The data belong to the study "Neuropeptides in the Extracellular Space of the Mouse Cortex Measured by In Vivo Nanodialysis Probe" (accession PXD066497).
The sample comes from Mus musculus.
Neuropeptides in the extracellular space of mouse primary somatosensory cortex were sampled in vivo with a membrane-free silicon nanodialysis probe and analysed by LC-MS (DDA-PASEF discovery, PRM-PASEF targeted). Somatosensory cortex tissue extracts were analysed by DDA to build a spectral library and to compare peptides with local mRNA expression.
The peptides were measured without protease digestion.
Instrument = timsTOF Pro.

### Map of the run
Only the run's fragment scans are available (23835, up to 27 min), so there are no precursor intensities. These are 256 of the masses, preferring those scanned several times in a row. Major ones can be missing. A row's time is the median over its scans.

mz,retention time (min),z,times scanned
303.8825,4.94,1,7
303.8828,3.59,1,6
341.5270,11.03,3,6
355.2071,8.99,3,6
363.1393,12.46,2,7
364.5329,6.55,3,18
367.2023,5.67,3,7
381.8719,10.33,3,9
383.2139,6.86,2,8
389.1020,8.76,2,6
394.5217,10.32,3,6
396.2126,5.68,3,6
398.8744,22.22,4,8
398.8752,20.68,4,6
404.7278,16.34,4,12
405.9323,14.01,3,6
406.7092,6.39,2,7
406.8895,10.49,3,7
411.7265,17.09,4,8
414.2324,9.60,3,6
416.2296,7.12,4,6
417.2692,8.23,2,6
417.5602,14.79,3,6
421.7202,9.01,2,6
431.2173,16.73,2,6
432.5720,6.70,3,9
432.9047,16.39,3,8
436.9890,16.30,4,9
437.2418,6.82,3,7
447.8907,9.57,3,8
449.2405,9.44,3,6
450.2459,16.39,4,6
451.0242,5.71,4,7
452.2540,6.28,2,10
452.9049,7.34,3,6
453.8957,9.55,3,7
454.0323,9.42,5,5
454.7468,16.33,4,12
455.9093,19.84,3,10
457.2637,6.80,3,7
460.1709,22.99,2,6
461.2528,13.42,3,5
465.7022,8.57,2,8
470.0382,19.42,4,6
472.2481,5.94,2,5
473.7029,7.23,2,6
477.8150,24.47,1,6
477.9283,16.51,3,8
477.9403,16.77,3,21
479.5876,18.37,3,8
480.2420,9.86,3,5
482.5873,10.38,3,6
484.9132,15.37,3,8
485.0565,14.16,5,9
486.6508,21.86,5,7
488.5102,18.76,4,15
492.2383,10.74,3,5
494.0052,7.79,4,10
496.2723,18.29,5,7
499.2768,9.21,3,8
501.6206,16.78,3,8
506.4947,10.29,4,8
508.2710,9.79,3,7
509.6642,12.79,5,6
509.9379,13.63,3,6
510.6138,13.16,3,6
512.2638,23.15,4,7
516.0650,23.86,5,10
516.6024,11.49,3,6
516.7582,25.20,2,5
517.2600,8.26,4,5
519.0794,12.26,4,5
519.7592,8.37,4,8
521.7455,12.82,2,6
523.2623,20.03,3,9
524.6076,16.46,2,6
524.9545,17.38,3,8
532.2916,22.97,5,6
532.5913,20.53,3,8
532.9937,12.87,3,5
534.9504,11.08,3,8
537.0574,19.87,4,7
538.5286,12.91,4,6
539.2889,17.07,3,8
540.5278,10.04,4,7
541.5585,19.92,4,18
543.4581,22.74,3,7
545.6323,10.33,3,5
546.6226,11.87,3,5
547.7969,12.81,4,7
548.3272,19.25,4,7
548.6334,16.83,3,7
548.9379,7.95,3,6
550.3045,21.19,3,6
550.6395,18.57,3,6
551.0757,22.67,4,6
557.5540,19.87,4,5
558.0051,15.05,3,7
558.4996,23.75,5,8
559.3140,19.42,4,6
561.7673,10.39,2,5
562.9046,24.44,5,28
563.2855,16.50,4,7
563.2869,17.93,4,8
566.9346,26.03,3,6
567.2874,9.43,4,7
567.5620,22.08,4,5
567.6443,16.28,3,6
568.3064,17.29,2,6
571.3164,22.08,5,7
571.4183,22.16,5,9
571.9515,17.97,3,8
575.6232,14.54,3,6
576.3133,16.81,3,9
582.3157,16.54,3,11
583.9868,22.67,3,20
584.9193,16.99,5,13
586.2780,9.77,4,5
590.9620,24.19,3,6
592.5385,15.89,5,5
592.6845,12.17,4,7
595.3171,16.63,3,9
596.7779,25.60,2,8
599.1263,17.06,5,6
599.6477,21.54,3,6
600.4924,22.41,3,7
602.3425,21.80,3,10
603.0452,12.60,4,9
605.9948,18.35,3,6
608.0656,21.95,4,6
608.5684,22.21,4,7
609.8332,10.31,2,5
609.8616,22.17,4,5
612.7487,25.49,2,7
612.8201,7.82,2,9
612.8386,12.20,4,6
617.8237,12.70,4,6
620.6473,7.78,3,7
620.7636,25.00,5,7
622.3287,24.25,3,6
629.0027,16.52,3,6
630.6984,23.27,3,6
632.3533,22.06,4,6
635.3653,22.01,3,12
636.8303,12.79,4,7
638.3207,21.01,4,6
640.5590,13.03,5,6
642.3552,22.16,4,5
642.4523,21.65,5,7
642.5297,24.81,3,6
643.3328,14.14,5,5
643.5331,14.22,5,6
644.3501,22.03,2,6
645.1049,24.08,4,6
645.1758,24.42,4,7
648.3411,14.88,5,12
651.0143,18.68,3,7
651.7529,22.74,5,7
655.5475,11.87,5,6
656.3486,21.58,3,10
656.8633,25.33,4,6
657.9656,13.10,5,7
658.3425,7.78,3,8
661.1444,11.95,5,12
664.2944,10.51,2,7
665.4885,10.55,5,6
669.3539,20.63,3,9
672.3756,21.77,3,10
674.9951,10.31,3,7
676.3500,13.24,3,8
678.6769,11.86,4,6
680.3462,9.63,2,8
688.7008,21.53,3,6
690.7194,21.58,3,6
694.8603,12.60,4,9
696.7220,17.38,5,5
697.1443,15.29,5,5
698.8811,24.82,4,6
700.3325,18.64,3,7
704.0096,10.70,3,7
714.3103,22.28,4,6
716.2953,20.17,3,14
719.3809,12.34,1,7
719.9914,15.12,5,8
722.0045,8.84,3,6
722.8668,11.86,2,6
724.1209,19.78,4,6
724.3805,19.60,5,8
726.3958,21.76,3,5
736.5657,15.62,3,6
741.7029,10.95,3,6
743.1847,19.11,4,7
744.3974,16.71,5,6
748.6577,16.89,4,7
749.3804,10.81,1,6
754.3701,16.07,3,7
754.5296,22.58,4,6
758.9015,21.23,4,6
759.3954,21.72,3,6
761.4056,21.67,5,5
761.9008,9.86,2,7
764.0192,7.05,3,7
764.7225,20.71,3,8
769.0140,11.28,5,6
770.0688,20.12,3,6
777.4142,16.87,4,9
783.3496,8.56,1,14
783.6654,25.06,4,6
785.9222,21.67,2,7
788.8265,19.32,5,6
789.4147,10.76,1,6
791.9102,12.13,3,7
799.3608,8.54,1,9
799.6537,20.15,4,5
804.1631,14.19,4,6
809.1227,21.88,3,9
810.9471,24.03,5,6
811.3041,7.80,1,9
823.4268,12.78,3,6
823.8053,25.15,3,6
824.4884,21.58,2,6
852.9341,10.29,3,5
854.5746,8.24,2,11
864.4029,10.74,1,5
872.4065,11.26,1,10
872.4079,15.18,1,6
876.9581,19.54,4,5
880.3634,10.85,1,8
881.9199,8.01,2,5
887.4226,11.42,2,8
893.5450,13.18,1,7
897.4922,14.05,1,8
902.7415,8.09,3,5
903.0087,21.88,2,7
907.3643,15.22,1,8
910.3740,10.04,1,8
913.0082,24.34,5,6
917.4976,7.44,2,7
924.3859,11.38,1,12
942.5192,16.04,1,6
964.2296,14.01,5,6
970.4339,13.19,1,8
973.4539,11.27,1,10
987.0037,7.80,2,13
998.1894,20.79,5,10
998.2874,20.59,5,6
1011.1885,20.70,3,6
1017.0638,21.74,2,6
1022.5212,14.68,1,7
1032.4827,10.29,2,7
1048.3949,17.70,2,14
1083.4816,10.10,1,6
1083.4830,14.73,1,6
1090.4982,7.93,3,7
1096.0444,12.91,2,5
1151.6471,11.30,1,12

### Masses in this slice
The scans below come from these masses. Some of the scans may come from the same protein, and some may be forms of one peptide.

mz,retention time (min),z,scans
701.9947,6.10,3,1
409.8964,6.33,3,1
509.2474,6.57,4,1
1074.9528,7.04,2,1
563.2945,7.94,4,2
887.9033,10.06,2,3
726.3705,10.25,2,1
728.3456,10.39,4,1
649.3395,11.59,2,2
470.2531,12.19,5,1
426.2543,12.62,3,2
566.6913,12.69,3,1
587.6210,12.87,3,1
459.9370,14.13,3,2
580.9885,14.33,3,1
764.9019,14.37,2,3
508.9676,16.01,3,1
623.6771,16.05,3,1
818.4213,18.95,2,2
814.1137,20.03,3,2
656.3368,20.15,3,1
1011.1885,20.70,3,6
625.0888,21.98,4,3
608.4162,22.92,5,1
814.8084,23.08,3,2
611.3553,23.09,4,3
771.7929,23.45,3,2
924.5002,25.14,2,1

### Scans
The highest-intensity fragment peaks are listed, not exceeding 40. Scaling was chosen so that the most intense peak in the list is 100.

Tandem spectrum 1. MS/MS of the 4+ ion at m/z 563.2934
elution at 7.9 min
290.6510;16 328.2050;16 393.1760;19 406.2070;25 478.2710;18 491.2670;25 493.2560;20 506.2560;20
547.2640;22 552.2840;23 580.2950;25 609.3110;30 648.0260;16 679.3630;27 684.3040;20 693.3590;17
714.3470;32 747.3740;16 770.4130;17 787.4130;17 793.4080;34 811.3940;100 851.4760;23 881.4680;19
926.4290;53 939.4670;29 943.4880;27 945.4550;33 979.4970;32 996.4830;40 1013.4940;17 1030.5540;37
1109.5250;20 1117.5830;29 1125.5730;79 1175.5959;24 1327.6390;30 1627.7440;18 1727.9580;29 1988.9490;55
Call: RAQHSVSTEKIKAKYPDYE (confidence 0.90)
Ion assignments: 290.6510 is b5++, 328.2050 is a3, 580.2950 is b5, 679.3630 is b6, 939.4670 is y16-NH3++, 996.4830 is b9, 1013.4940 is y8, 1125.5730 is precursor++, 1727.9580 is b15

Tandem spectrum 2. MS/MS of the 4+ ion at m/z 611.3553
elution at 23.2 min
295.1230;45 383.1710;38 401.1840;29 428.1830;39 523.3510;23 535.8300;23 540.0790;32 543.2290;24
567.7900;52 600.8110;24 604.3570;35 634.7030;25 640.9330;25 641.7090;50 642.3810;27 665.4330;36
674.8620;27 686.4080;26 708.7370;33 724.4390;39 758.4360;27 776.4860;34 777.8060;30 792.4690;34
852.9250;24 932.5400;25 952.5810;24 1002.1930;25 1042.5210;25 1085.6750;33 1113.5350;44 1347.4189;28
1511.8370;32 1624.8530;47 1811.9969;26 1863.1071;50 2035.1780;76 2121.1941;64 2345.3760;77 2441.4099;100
Call: PGGDTIFGKIIRKEIPAKIIFE (confidence 0.60); or something else (confidence 0.40)
Ion assignments: 295.1230 is y2, 428.1830 is b5, 776.4860 is y13-H2O++, 2035.1780 is b19, 2345.3760 is y21

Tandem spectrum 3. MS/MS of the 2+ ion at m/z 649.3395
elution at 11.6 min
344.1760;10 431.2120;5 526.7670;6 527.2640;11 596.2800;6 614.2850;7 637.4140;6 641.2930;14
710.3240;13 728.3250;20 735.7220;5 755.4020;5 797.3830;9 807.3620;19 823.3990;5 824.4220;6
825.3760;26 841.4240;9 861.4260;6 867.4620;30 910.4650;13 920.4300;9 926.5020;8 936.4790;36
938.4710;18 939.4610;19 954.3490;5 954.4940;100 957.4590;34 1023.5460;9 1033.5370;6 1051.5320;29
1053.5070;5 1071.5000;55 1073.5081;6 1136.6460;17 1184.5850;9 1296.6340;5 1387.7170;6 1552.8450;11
Call: LINPRASDSPID (confidence 0.90)
Ion assignments: 344.1760 is y3, 431.2120 is y4, 614.2850 is PRASDS internal, 867.4620 is b8, 926.5020 is a9, 936.4790 is b9-H2O, 954.4940 is b9, 957.4590 is y9, 1033.5370 is b10-H2O, 1071.5000 is y10, 1184.5850 is y11

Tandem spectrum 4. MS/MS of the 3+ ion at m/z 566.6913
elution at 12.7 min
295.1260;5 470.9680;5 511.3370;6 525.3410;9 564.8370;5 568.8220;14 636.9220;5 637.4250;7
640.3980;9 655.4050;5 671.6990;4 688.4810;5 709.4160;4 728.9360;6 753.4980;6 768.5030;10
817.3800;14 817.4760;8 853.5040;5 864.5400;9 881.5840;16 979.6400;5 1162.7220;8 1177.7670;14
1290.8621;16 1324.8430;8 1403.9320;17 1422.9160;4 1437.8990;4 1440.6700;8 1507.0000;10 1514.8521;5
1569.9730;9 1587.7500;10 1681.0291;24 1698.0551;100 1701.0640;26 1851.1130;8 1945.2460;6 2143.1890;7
Call: KIIRKEIPAKIIFE (confidence 0.99)
Ion assignments: 295.1260 is y2, 525.3410 is b9++, 636.9220 is b11-H2O++, 637.4250 is b11-H2O++ M+1, 728.9360 is y12++, 768.5030 is b6, 817.4760 is y7, 881.5840 is b7, 1177.7670 is b10, 1290.8621 is b11, 1403.9320 is b12, 1569.9730 is y13, 1698.0551 is precursor

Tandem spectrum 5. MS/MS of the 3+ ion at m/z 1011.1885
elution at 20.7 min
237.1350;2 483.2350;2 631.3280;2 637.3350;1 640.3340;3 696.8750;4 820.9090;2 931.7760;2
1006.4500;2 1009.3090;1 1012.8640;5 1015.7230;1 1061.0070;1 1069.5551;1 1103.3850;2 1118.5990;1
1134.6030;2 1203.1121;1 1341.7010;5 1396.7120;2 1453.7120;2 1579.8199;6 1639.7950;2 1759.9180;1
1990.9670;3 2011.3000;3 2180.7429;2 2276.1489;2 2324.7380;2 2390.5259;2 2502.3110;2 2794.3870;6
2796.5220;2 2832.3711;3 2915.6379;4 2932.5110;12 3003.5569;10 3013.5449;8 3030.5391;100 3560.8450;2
Call: HVLKHPFFWSLEKQLQFFQDVSDR (confidence 0.60); or something else (confidence 0.40)
Ion assignments: 237.1350 is b2, 631.3280 is b10-H2O++, 640.3340 is b10++, 696.8750 is b11++, 1639.7950 is y13, 1759.9180 is b14-H2O

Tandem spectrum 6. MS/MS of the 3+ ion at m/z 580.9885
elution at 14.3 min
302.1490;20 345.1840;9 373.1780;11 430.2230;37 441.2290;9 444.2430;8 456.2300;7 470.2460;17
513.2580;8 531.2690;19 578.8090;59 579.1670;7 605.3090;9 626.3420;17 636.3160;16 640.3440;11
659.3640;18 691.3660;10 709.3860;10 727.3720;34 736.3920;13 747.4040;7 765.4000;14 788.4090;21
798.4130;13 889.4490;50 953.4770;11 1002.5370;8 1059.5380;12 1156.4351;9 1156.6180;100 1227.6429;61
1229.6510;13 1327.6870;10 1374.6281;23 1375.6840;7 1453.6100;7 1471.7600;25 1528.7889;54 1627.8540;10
Call: LVGPFAPGITEKTPEGK (confidence 0.99)
Ion assignments: 302.1490 is GPF internal, 430.2230 is y4, 513.2580 is y5-H2O, 531.2690 is y5, 578.8090 is y11++, 626.3420 is PGITEK internal, 659.3640 is y6, 727.3720 is y14-H2O++, 736.3920 is y14++, 788.4090 is y7, 889.4490 is y8, 1002.5370 is y9, 1059.5380 is y10, 1156.6180 is y11, 1227.6429 is y12, 1471.7600 is y14, 1528.7889 is y15, 1627.8540 is y16

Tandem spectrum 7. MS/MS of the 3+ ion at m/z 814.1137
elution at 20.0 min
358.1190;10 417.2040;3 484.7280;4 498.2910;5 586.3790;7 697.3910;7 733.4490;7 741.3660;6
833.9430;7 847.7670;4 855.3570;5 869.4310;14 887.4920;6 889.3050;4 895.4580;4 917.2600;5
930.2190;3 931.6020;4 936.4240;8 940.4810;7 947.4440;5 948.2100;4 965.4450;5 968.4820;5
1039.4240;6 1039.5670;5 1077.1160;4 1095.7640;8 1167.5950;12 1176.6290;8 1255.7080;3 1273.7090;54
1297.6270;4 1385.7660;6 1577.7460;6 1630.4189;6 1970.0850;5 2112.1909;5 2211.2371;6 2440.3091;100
Call: [Acetyl]-ADEIAKAQVAQPGGDTIFGKIIR (confidence 0.60); or something else (confidence 0.40)
Ion assignments: 358.1190 is b3, 741.3660 is b7, 869.4310 is b8, 968.4820 is b9, 1167.5950 is b11, 1255.7080 is y12-H2O, 1273.7090 is y12, 1970.0850 is y19

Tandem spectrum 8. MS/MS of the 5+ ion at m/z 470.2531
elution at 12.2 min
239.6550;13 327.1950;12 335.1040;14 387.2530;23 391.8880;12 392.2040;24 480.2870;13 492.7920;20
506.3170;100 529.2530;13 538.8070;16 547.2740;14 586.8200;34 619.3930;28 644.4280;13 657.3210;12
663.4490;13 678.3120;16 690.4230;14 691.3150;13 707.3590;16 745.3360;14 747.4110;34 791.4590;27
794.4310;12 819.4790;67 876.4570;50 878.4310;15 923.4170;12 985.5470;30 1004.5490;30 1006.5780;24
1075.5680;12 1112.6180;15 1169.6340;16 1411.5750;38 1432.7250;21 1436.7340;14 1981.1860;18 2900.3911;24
Call: IRVHLAEPSGDPAKECKEIVR (confidence 0.90)
Ion assignments: 506.3170 is b4, 586.8200 is y10++, 619.3930 is b5, 707.3590 is y13-H2O++, 747.4110 is y6, 819.4790 is b7, 876.4570 is y7, 985.5470 is b9-H2O, 1004.5490 is y8

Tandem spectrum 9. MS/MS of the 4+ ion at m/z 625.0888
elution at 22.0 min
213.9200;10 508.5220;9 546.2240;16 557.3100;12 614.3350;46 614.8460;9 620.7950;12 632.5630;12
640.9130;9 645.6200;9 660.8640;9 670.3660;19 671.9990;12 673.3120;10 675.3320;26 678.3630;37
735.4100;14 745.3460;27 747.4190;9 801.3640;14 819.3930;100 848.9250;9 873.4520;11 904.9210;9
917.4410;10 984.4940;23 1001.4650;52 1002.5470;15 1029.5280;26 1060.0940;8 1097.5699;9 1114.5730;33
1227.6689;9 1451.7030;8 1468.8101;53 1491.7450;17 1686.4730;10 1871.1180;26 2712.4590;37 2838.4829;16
Call: FALRTDDPLLQLLQKAQQERN (confidence 0.90)
Ion assignments: 614.3350 is y10++, 678.3630 is y11++, 745.3460 is y6, 819.3930 is b7, 873.4520 is y7, 984.4940 is y8-NH3, 1029.5280 is b9, 1097.5699 is y9-NH3, 1114.5730 is y9, 1227.6689 is y10, 1468.8101 is y12

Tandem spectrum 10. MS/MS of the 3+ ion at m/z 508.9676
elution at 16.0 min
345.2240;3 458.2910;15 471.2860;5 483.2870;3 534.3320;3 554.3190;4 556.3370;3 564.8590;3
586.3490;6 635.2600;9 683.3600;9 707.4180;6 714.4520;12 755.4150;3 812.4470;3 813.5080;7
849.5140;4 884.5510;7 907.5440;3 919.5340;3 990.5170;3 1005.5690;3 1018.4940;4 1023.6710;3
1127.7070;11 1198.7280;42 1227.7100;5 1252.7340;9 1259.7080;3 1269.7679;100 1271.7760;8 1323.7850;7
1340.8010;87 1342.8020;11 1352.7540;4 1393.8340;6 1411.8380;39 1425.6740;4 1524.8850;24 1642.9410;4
Call: [Acetyl]-AAAAASRAVGAKLGLR (confidence 0.99)
Ion assignments: 345.2240 is y3, 471.2860 is y15+++, 714.4520 is y7, 813.5080 is y8, 884.5510 is y9, 1127.7070 is y11, 1198.7280 is y12, 1252.7340 is y13-NH3, 1269.7679 is y13, 1323.7850 is y14-NH3, 1340.8010 is y14, 1393.8340 is y15-H2O, 1411.8380 is y15, 1524.8850 is precursor

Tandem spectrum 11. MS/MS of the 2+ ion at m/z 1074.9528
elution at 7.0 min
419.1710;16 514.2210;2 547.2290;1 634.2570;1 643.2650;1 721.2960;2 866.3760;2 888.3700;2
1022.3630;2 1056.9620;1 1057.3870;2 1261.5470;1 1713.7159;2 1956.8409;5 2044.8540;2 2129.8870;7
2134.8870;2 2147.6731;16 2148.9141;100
Call: GAEGQAEGSTPDKEASSQPESS (confidence 0.90)
Ion assignments: 419.1710 is y4, 514.2210 is b6, 547.2290 is y5, 634.2570 is y6, 643.2650 is b7, 721.2960 is y7, 888.3700 is b10, 1261.5470 is y12, 1713.7159 is b18-NH3, 1956.8409 is b20, 2148.9141 is precursor

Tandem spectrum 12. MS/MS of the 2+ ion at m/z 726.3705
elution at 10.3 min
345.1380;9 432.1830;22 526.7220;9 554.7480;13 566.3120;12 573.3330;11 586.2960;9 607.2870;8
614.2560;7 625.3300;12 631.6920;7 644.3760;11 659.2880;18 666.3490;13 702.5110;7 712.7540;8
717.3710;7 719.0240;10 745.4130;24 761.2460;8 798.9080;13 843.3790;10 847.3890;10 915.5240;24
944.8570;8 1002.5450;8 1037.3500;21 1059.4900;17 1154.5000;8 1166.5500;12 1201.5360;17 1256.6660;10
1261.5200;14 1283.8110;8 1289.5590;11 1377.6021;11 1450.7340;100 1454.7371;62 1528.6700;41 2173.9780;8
Call: STSSSSGLTAGKIAGAG (confidence 0.90)
Ion assignments: 345.1380 is b4-H2O, 573.3330 is y7, 644.3760 is y8, 717.3710 is precursor-H2O++, 745.4130 is y9, 915.5240 is y11, 1002.5450 is y12

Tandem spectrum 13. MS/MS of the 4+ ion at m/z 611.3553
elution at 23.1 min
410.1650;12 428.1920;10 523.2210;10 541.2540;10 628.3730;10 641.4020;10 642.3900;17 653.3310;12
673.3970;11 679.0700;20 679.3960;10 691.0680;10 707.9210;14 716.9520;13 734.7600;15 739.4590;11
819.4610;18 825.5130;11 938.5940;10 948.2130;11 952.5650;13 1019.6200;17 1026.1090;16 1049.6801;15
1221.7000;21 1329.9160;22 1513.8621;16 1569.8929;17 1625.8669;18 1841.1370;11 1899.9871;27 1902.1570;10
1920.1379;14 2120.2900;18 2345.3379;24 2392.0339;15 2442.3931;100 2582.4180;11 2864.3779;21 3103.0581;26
Call: PGGDTIFGKIIRKEIPAKIIFE (confidence 0.60); or something else (confidence 0.40)
Ion assignments: 410.1650 is b5-H2O, 541.2540 is b6, 628.3730 is b12++, 679.0700 is b19+++, 952.5650 is b18-H2O++, 1221.7000 is precursor++, 1902.1570 is y16, 2345.3379 is y21, 2442.3931 is precursor

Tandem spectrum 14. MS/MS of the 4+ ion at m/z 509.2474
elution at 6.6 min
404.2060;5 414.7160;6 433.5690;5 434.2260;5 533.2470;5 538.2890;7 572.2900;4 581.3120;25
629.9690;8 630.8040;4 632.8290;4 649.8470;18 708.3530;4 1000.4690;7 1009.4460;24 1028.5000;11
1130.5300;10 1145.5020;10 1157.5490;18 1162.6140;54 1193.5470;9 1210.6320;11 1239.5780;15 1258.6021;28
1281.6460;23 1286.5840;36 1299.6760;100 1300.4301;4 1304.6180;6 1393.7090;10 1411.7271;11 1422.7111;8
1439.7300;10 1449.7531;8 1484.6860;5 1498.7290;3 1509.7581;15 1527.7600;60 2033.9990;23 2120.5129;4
Call: SVREAREEAEEKSEEKQ (confidence 0.90)
Ion assignments: 404.2060 is y3, 414.7160 is b7++, 533.2470 is y4, 629.9690 is b16+++, 1028.5000 is b9, 1157.5490 is b10, 1286.5840 is b11, 1484.6860 is b13-NH3

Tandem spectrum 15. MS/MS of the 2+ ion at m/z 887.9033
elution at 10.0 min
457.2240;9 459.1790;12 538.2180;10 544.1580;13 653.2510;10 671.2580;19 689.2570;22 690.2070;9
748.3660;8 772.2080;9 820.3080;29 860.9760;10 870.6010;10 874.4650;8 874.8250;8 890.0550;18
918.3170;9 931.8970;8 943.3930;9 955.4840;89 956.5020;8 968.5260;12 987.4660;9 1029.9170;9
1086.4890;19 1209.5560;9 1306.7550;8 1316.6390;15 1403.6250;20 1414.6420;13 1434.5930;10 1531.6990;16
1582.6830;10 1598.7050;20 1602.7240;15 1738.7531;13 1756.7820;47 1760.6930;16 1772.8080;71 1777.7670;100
Call: DQQSTEMPRTGNGPVSA (confidence 0.90)
Ion assignments: 459.1790 is b4, 671.2580 is b6-H2O, 820.3080 is b7, 955.4840 is y10, 1531.6990 is y15, 1598.7050 is b15

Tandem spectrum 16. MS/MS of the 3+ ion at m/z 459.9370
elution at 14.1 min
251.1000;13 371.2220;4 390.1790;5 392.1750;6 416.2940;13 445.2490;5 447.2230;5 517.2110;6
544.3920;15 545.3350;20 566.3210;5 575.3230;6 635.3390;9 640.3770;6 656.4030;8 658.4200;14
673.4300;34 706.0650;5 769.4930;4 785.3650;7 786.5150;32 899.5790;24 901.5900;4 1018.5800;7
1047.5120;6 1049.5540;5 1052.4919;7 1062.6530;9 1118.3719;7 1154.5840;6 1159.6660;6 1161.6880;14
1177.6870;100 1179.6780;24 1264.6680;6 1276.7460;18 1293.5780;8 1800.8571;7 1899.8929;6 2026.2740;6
Call: TVDYLLEKLRK (confidence 0.99)
Ion assignments: 416.2940 is y3, 544.3920 is y4, 656.4030 is y5-NH3, 673.4300 is y5, 769.4930 is y6-NH3, 786.5150 is y6, 1062.6530 is y8, 1159.6660 is y9-H2O, 1177.6870 is y9, 1276.7460 is y10

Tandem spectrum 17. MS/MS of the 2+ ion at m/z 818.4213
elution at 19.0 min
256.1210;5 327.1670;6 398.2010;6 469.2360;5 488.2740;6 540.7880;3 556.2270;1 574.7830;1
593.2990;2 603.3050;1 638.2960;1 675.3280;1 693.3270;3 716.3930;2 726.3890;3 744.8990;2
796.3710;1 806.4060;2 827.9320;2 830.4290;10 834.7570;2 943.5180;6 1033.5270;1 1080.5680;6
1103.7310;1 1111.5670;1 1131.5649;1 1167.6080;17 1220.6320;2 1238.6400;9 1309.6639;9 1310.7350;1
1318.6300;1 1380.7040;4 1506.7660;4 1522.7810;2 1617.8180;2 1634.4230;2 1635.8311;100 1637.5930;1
Call: [Acetyl]-AAAAAASHLNLDALRE (confidence 0.99)
Ion assignments: 327.1670 is b4, 398.2010 is b5, 469.2360 is b6, 488.2740 is y4, 540.7880 is y9++, 574.7830 is b12++, 603.3050 is y5, 675.3280 is b8-H2O, 693.3270 is b8, 716.3930 is y6, 726.3890 is y14++, 744.8990 is b15++, 806.4060 is b9, 830.4290 is y7, 943.5180 is y8, 1033.5270 is b11, 1080.5680 is y9, 1167.6080 is y10, 1220.6320 is y11-H2O, 1238.6400 is y11, 1309.6639 is y12, 1380.7040 is y13, 1522.7810 is y15, 1635.8311 is precursor

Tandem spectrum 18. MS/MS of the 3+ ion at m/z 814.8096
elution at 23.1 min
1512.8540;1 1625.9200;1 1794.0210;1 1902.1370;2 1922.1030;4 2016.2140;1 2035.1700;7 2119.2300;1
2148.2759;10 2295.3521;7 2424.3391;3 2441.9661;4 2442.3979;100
Compared with scan 4, this peptide measures about 744.35 Da heavier. Moved by the same mass: scan 4's b6 to 1512.8540 (b14 here), b7 to 1625.9200 (b15 here), b10 to 1922.1030 (b18 here), b12 to 2148.2759 (b20 here).
Call: PGGDTIFGKIIRKEIPAKIIFE (confidence 0.90)
Ion assignments: 1512.8540 is b14, 1625.9200 is b15, 1794.0210 is b17, 1902.1370 is y16, 1922.1030 is b18, 2035.1700 is b19, 2148.2759 is b20, 2295.3521 is b21, 2442.3979 is precursor

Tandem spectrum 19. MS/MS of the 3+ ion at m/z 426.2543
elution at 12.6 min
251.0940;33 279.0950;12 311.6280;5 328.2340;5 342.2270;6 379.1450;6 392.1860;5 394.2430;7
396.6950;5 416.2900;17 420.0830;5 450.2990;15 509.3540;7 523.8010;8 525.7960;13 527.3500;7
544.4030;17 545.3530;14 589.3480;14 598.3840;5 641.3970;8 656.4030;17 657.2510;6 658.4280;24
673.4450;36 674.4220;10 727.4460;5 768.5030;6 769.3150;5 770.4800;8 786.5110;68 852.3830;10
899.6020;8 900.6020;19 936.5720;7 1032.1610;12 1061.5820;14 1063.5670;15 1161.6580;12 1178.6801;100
Relative to scan 16, this peptide measures about 101.05 Da lighter. The peaks in common include that scan's y3, y4, y5 and y6.
Call: VDYLLEKLRK (confidence 0.98)
Ion assignments: 416.2900 is y3, 450.2990 is y7++, 544.4030 is y4, 589.3480 is y9++, 656.4030 is y5-NH3, 673.4450 is y5, 768.5030 is y6-H2O, 786.5110 is y6, 899.6020 is y7

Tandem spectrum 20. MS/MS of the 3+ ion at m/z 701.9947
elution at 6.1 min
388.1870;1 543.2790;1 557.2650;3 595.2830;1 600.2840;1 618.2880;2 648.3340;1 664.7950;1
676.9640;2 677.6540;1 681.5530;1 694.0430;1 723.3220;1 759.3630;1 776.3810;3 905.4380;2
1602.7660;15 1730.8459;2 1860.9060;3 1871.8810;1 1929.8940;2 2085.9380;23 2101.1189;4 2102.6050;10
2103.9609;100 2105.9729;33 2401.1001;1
Call: EDEKPAAKENSEGAGAKASSAG (confidence 0.90)
Ion assignments: 600.2840 is b11++, 618.2880 is y14++, 648.3340 is y8, 664.7950 is b12++, 723.3220 is b7-H2O, 759.3630 is y10-NH3, 776.3810 is y10, 905.4380 is y11, 1602.7660 is y18, 1730.8459 is y19

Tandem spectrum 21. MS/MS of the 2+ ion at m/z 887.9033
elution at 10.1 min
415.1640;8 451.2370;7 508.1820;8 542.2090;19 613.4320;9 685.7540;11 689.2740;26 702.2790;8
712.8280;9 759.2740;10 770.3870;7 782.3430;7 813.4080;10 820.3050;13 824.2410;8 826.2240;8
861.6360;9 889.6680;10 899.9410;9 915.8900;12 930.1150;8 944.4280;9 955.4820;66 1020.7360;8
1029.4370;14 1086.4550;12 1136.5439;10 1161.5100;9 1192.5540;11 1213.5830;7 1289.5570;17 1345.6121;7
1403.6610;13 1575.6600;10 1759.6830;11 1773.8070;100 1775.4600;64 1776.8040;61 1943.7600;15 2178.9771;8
Call: DQQSTEMPRTGNGPVSA (confidence 0.60); or something else (confidence 0.40)
Ion assignments: 689.2740 is b6, 820.3050 is b7, 955.4820 is y10, 1403.6610 is y14

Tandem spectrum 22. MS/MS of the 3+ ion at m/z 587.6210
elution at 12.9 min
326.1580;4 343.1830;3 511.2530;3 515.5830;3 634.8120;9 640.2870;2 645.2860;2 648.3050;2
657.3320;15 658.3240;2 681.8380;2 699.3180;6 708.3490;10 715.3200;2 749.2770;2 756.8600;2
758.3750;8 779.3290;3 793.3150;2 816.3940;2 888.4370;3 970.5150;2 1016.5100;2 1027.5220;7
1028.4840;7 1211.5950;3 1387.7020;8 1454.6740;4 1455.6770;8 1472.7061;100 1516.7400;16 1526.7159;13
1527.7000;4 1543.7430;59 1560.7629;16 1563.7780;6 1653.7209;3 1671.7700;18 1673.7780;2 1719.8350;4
Call: WRWQKQNPSGFGAQA (confidence 0.99)
Ion assignments: 326.1580 is b2-NH3, 343.1830 is b2, 511.2530 is b3-H2O, 634.8120 is b10++, 640.2870 is b4-NH3, 657.3320 is b4, 708.3490 is b11++, 1027.5220 is b7, 1211.5950 is b9, 1454.6740 is b12-H2O, 1455.6770 is b12-NH3, 1472.7061 is b12, 1526.7159 is b13-NH3, 1543.7430 is b13

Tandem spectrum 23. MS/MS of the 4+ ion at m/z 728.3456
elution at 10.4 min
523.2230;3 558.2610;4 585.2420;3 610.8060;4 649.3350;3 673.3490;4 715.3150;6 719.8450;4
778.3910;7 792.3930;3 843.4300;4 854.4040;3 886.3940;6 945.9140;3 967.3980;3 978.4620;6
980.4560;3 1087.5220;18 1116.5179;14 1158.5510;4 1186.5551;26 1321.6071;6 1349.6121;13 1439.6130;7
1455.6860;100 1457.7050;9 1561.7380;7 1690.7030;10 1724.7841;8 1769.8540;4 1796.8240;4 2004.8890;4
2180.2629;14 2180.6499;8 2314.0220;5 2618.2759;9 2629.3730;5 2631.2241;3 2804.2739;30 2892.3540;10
Call: YEERLTWHAYPEDAENKEKESAKS (confidence 0.90)
Ion assignments: 558.2610 is b8++, 610.8060 is y11++, 715.3150 is b11-NH3++, 778.3910 is y7, 792.3930 is b6, 854.4040 is y15-NH3++, 945.9140 is b15++, 978.4620 is b7, 1158.5510 is y20-NH3++, 1186.5551 is b9, 1349.6121 is b10, 1561.7380 is y14, 1724.7841 is y15, 2004.8890 is b16, 2618.2759 is y22

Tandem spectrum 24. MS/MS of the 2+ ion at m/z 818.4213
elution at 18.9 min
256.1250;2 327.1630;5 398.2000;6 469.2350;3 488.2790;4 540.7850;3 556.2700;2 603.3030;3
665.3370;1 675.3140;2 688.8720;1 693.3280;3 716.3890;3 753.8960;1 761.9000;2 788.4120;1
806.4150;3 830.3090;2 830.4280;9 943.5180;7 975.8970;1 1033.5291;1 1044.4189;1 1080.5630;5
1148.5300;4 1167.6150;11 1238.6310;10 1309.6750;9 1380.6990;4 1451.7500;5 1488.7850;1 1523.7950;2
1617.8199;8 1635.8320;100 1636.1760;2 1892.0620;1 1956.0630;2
Same precursor as scan 17 and at about the same time. Shared peaks include scan 17's y7, y8, y9, y9++, y10, y11, y12 and y13.
Call: [Acetyl]-AAAAAASHLNLDALRE (confidence 0.99)
Ion assignments: 256.1250 is b3, 327.1630 is b4, 398.2000 is b5, 469.2350 is b6, 488.2790 is y4, 540.7850 is y9++, 556.2700 is b7, 603.3030 is y5, 675.3140 is b8-H2O, 693.3280 is b8, 716.3890 is y6, 761.9000 is y15++, 788.4120 is b9-H2O, 806.4150 is b9, 830.4280 is y7, 943.5180 is y8, 1033.5291 is b11, 1080.5630 is y9, 1167.6150 is y10, 1238.6310 is y11, 1309.6750 is y12, 1380.6990 is y13, 1451.7500 is y14, 1488.7850 is b15, 1635.8320 is precursor

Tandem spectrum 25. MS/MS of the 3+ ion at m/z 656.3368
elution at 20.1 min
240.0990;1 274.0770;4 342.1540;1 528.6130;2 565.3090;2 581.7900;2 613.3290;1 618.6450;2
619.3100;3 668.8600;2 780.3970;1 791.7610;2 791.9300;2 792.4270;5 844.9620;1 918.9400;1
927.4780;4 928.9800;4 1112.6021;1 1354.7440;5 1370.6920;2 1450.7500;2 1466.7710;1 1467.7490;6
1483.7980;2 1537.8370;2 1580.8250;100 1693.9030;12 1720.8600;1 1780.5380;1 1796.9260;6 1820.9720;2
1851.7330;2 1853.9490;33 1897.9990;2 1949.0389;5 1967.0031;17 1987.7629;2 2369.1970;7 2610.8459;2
Call: [Acetyl]-AGCIPEEKTYRRFLEL (confidence 0.90)
Ion assignments: 565.3090 is y13+++, 668.8600 is y10-H2O++, 927.4780 is y15++, 1354.7440 is y10, 1466.7710 is y11-NH3, 1483.7980 is y11, 1580.8250 is y12, 1693.9030 is y13, 1796.9260 is y14, 1853.9490 is y15, 1967.0031 is precursor

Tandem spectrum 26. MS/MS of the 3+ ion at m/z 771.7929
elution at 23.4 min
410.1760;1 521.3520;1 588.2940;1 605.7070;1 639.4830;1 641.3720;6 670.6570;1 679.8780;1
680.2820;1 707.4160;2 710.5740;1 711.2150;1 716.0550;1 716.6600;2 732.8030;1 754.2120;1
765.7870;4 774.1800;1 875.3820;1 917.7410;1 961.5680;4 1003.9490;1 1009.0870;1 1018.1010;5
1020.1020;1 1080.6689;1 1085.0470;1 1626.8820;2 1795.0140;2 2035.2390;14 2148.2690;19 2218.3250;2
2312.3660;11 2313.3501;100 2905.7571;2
Call: PGGDTIFGKIIRKEIPAKIIF (confidence 0.60); or something else (confidence 0.40)
Ion assignments: 765.7870 is precursor-H2O+++, 961.5680 is b18++, 1009.0870 is b19-H2O++, 1018.1010 is b19++, 2035.2390 is b19, 2148.2690 is b20

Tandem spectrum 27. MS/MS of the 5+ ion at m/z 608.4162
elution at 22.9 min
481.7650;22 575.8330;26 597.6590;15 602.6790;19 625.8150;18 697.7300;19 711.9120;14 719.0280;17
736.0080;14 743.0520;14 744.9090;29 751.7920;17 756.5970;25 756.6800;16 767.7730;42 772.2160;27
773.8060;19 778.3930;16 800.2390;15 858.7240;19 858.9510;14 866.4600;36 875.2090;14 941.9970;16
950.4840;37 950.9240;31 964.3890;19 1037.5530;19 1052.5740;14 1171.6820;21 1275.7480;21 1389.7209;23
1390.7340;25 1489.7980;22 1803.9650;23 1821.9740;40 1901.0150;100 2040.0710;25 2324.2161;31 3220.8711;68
Call: unassigned

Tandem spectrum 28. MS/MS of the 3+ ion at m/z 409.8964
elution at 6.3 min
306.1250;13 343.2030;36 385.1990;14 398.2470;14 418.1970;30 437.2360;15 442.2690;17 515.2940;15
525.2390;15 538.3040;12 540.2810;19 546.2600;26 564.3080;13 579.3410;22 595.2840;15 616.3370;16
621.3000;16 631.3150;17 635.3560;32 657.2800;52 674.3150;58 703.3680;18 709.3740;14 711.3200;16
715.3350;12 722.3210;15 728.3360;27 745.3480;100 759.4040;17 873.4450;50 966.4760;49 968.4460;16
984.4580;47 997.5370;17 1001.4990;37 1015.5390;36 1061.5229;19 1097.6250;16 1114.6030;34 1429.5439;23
Call: LLQKAQQERN (confidence 0.99)
Ion assignments: 418.1970 is y3, 437.2360 is y7++, 546.2600 is y4, 657.2800 is y5-NH3, 674.3150 is y5, 728.3360 is y6-NH3, 745.3480 is y6, 873.4450 is y7, 984.4580 is y8-NH3, 1001.4990 is y8, 1114.6030 is y9

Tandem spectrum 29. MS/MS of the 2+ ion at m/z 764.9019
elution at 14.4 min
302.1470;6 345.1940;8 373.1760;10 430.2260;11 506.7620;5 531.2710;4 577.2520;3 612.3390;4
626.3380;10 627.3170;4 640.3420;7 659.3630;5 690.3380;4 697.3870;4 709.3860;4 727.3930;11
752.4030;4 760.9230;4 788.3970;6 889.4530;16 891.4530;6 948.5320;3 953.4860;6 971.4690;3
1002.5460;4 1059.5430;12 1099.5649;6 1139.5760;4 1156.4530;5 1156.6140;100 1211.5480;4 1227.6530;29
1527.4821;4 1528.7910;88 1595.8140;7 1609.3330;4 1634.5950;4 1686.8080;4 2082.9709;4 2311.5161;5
Compared with scan 6, this peptide measures about 212.15 Da lighter. Recurring here: scan 6's y5, y6, y7, y8, y9, y10, y11 and y12.
Call: GPFAPGITEKTPEGK (confidence 0.99)
Ion assignments: 302.1470 is b3, 430.2260 is y4, 531.2710 is y5, 640.3420 is b7, 659.3630 is y6, 727.3930 is y14-H2O++, 788.3970 is y7, 889.4530 is y8, 1002.5460 is y9, 1059.5430 is y10, 1099.5649 is b11, 1139.5760 is y11-NH3, 1156.6140 is y11, 1227.6530 is y12, 1528.7910 is precursor

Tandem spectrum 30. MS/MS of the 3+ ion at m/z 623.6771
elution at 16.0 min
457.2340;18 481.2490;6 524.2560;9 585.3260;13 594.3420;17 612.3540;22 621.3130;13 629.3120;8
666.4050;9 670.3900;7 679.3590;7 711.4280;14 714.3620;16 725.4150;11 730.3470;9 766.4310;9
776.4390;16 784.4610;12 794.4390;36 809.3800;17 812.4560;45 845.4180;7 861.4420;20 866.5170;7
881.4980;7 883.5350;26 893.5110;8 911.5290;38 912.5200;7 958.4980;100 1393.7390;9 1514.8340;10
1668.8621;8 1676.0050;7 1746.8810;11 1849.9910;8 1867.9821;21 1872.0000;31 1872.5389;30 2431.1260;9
Call: EAAARLLSVPFEKHSTL (confidence 0.90)
Ion assignments: 457.2340 is y4, 481.2490 is b5-H2O, 585.3260 is y5, 594.3420 is b6-H2O, 612.3540 is b6, 714.3620 is y6, 725.4150 is b7, 766.4310 is b14-H2O++, 784.4610 is a8, 794.4390 is b8-H2O, 812.4560 is b8, 861.4420 is y7, 883.5350 is a9, 893.5110 is b9-H2O, 911.5290 is b9, 958.4980 is y8

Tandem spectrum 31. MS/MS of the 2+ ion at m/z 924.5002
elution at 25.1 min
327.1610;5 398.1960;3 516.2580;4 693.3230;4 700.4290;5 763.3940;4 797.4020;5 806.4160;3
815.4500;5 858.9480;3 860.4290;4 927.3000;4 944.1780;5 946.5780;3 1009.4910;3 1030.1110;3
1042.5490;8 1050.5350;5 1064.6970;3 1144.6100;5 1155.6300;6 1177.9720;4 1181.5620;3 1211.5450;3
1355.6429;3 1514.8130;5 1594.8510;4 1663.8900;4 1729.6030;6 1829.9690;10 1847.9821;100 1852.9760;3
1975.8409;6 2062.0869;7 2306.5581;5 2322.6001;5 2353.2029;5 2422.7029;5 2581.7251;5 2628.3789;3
Against scan 17, the neutral mass is about 212.16 Da heavier. Recurring here: scan 17's b4, b5, b8 and b9. Moved by the same mass: that scan's y4 to 700.4290 (y6 here), y5 to 815.4500 (y7 here).
Call: [Acetyl]-AAAAAASHLNLDALREVL (confidence 0.90)
Ion assignments: 327.1610 is b4, 398.1960 is b5, 693.3230 is b8, 700.4290 is y6, 806.4160 is b9, 815.4500 is y7, 858.9480 is b17++, 1663.8900 is y16, 1847.9821 is precursor

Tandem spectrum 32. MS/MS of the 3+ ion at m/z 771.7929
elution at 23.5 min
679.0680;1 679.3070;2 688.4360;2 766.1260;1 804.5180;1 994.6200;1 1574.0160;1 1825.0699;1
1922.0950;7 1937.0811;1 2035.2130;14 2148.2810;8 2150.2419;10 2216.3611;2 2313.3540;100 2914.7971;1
Against scan 18, the neutral mass is about 129.05 Da lighter. Recurring here: that scan's b18, b19 and b20.
Call: PGGDTIFGKIIRKEIPAKIIF (confidence 0.60); or something else (confidence 0.40)
Ion assignments: 688.4360 is y6, 766.1260 is precursor-NH3+++, 804.5180 is y14-H2O++, 1922.0950 is b18, 2035.2130 is b19, 2148.2810 is b20

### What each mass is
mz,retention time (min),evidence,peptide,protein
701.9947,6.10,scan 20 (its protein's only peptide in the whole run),EDEKPAAKENSEGAGAKASSAG,Pfdn2 (rests on one peptide)
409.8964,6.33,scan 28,LLQKAQQERN,Dcps
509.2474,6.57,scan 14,SVREAREEAEEKSEEKQ,Ranbp1
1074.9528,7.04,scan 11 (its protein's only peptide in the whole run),GAEGQAEGSTPDKEASSQPESS,Pkig (rests on one peptide)
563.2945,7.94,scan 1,RAQHSVSTEKIKAKYPDYE,Phpt1
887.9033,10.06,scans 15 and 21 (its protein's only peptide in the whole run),DQQSTEMPRTGNGPVSA,Stau1 (rests on one peptide)
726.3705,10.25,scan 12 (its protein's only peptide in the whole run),STSSSSGLTAGKIAGAG,Immt (rests on one peptide)
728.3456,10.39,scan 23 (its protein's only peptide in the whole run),YEERLTWHAYPEDAENKEKESAKS,Cbx5 (rests on one peptide)
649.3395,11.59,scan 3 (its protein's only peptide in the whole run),LINPRASDSPID,Gda (rests on one peptide)
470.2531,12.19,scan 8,IRVHLAEPSGDPAKECKEIVR,Phpt1
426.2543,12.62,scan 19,VDYLLEKLRK,Hint3
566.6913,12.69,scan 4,KIIRKEIPAKIIFE,Hint1
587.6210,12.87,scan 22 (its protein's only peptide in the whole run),WRWQKQNPSGFGAQA,Gale (rests on one peptide)
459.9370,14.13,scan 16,TVDYLLEKLRK,Hint3
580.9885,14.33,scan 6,LVGPFAPGITEKTPEGK,Plin3
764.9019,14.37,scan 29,GPFAPGITEKTPEGK,Plin3
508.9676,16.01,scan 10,[Acetyl]-AAAAASRAVGAKLGLR,Ndufa2
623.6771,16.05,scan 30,EAAARLLSVPFEKHSTL,Pgls
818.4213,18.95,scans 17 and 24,[Acetyl]-AAAAAASHLNLDALRE,Trim32
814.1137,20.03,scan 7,[Acetyl]-ADEIAKAQVAQPGGDTIFGKIIR (uncertain),"Hint1, if the peptide is right"
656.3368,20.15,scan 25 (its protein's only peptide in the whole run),[Acetyl]-AGCIPEEKTYRRFLEL,Ppm1e (rests on one peptide)
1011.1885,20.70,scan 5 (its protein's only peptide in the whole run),HVLKHPFFWSLEKQLQFFQDVSDR (uncertain),"Ern1, if the peptide is right (rests on one peptide)"
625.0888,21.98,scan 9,FALRTDDPLLQLLQKAQQERN,Dcps
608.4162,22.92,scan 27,unknown,-
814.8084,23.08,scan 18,PGGDTIFGKIIRKEIPAKIIFE,Hint1
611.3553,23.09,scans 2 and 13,PGGDTIFGKIIRKEIPAKIIFE (uncertain),"Hint1, if the peptide is right"
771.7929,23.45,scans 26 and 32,PGGDTIFGKIIRKEIPAKIIF (uncertain),"Hint1, if the peptide is right"
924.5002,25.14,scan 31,[Acetyl]-AAAAAASHLNLDALREVL,Trim32

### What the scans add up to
- Scans 1 and 8: 2 peptides of 14 kDa phosphohistidine phosphatase (Phpt1, Q9DAK9). These scans cover residues 24-44 and 98-116 of its 124 residues.
- Scans 4 and 18: 2 peptides of Adenosine 5'-monophosphoramidase HINT1 (Hint1, P70349). These scans cover residues 13-34 of its 126 residues. Scans 2, 7, 13, 26 and 32 may belong here too.
- Scans 6 and 29: 2 peptides of Perilipin-3 (Plin3, Q9DBG5). These scans cover residues 421-437 of its 437 residues.
- Scans 9 and 28: 2 peptides of m7GpppX diphosphatase (Dcps, Q9DAR7). These scans cover residues 318-338 of its 338 residues.
- Scans 16 and 19: 2 peptides of Adenosine 5'-monophosphoramidase HINT3 (Hint3, Q9CPS6). These scans cover residues 155-165 of its 165 residues.
- Scans 17, 24 and 31: 2 peptides of E3 ubiquitin-protein ligase TRIM32 (Trim32, Q8CH72). These scans cover residues 2-19 of its 655 residues.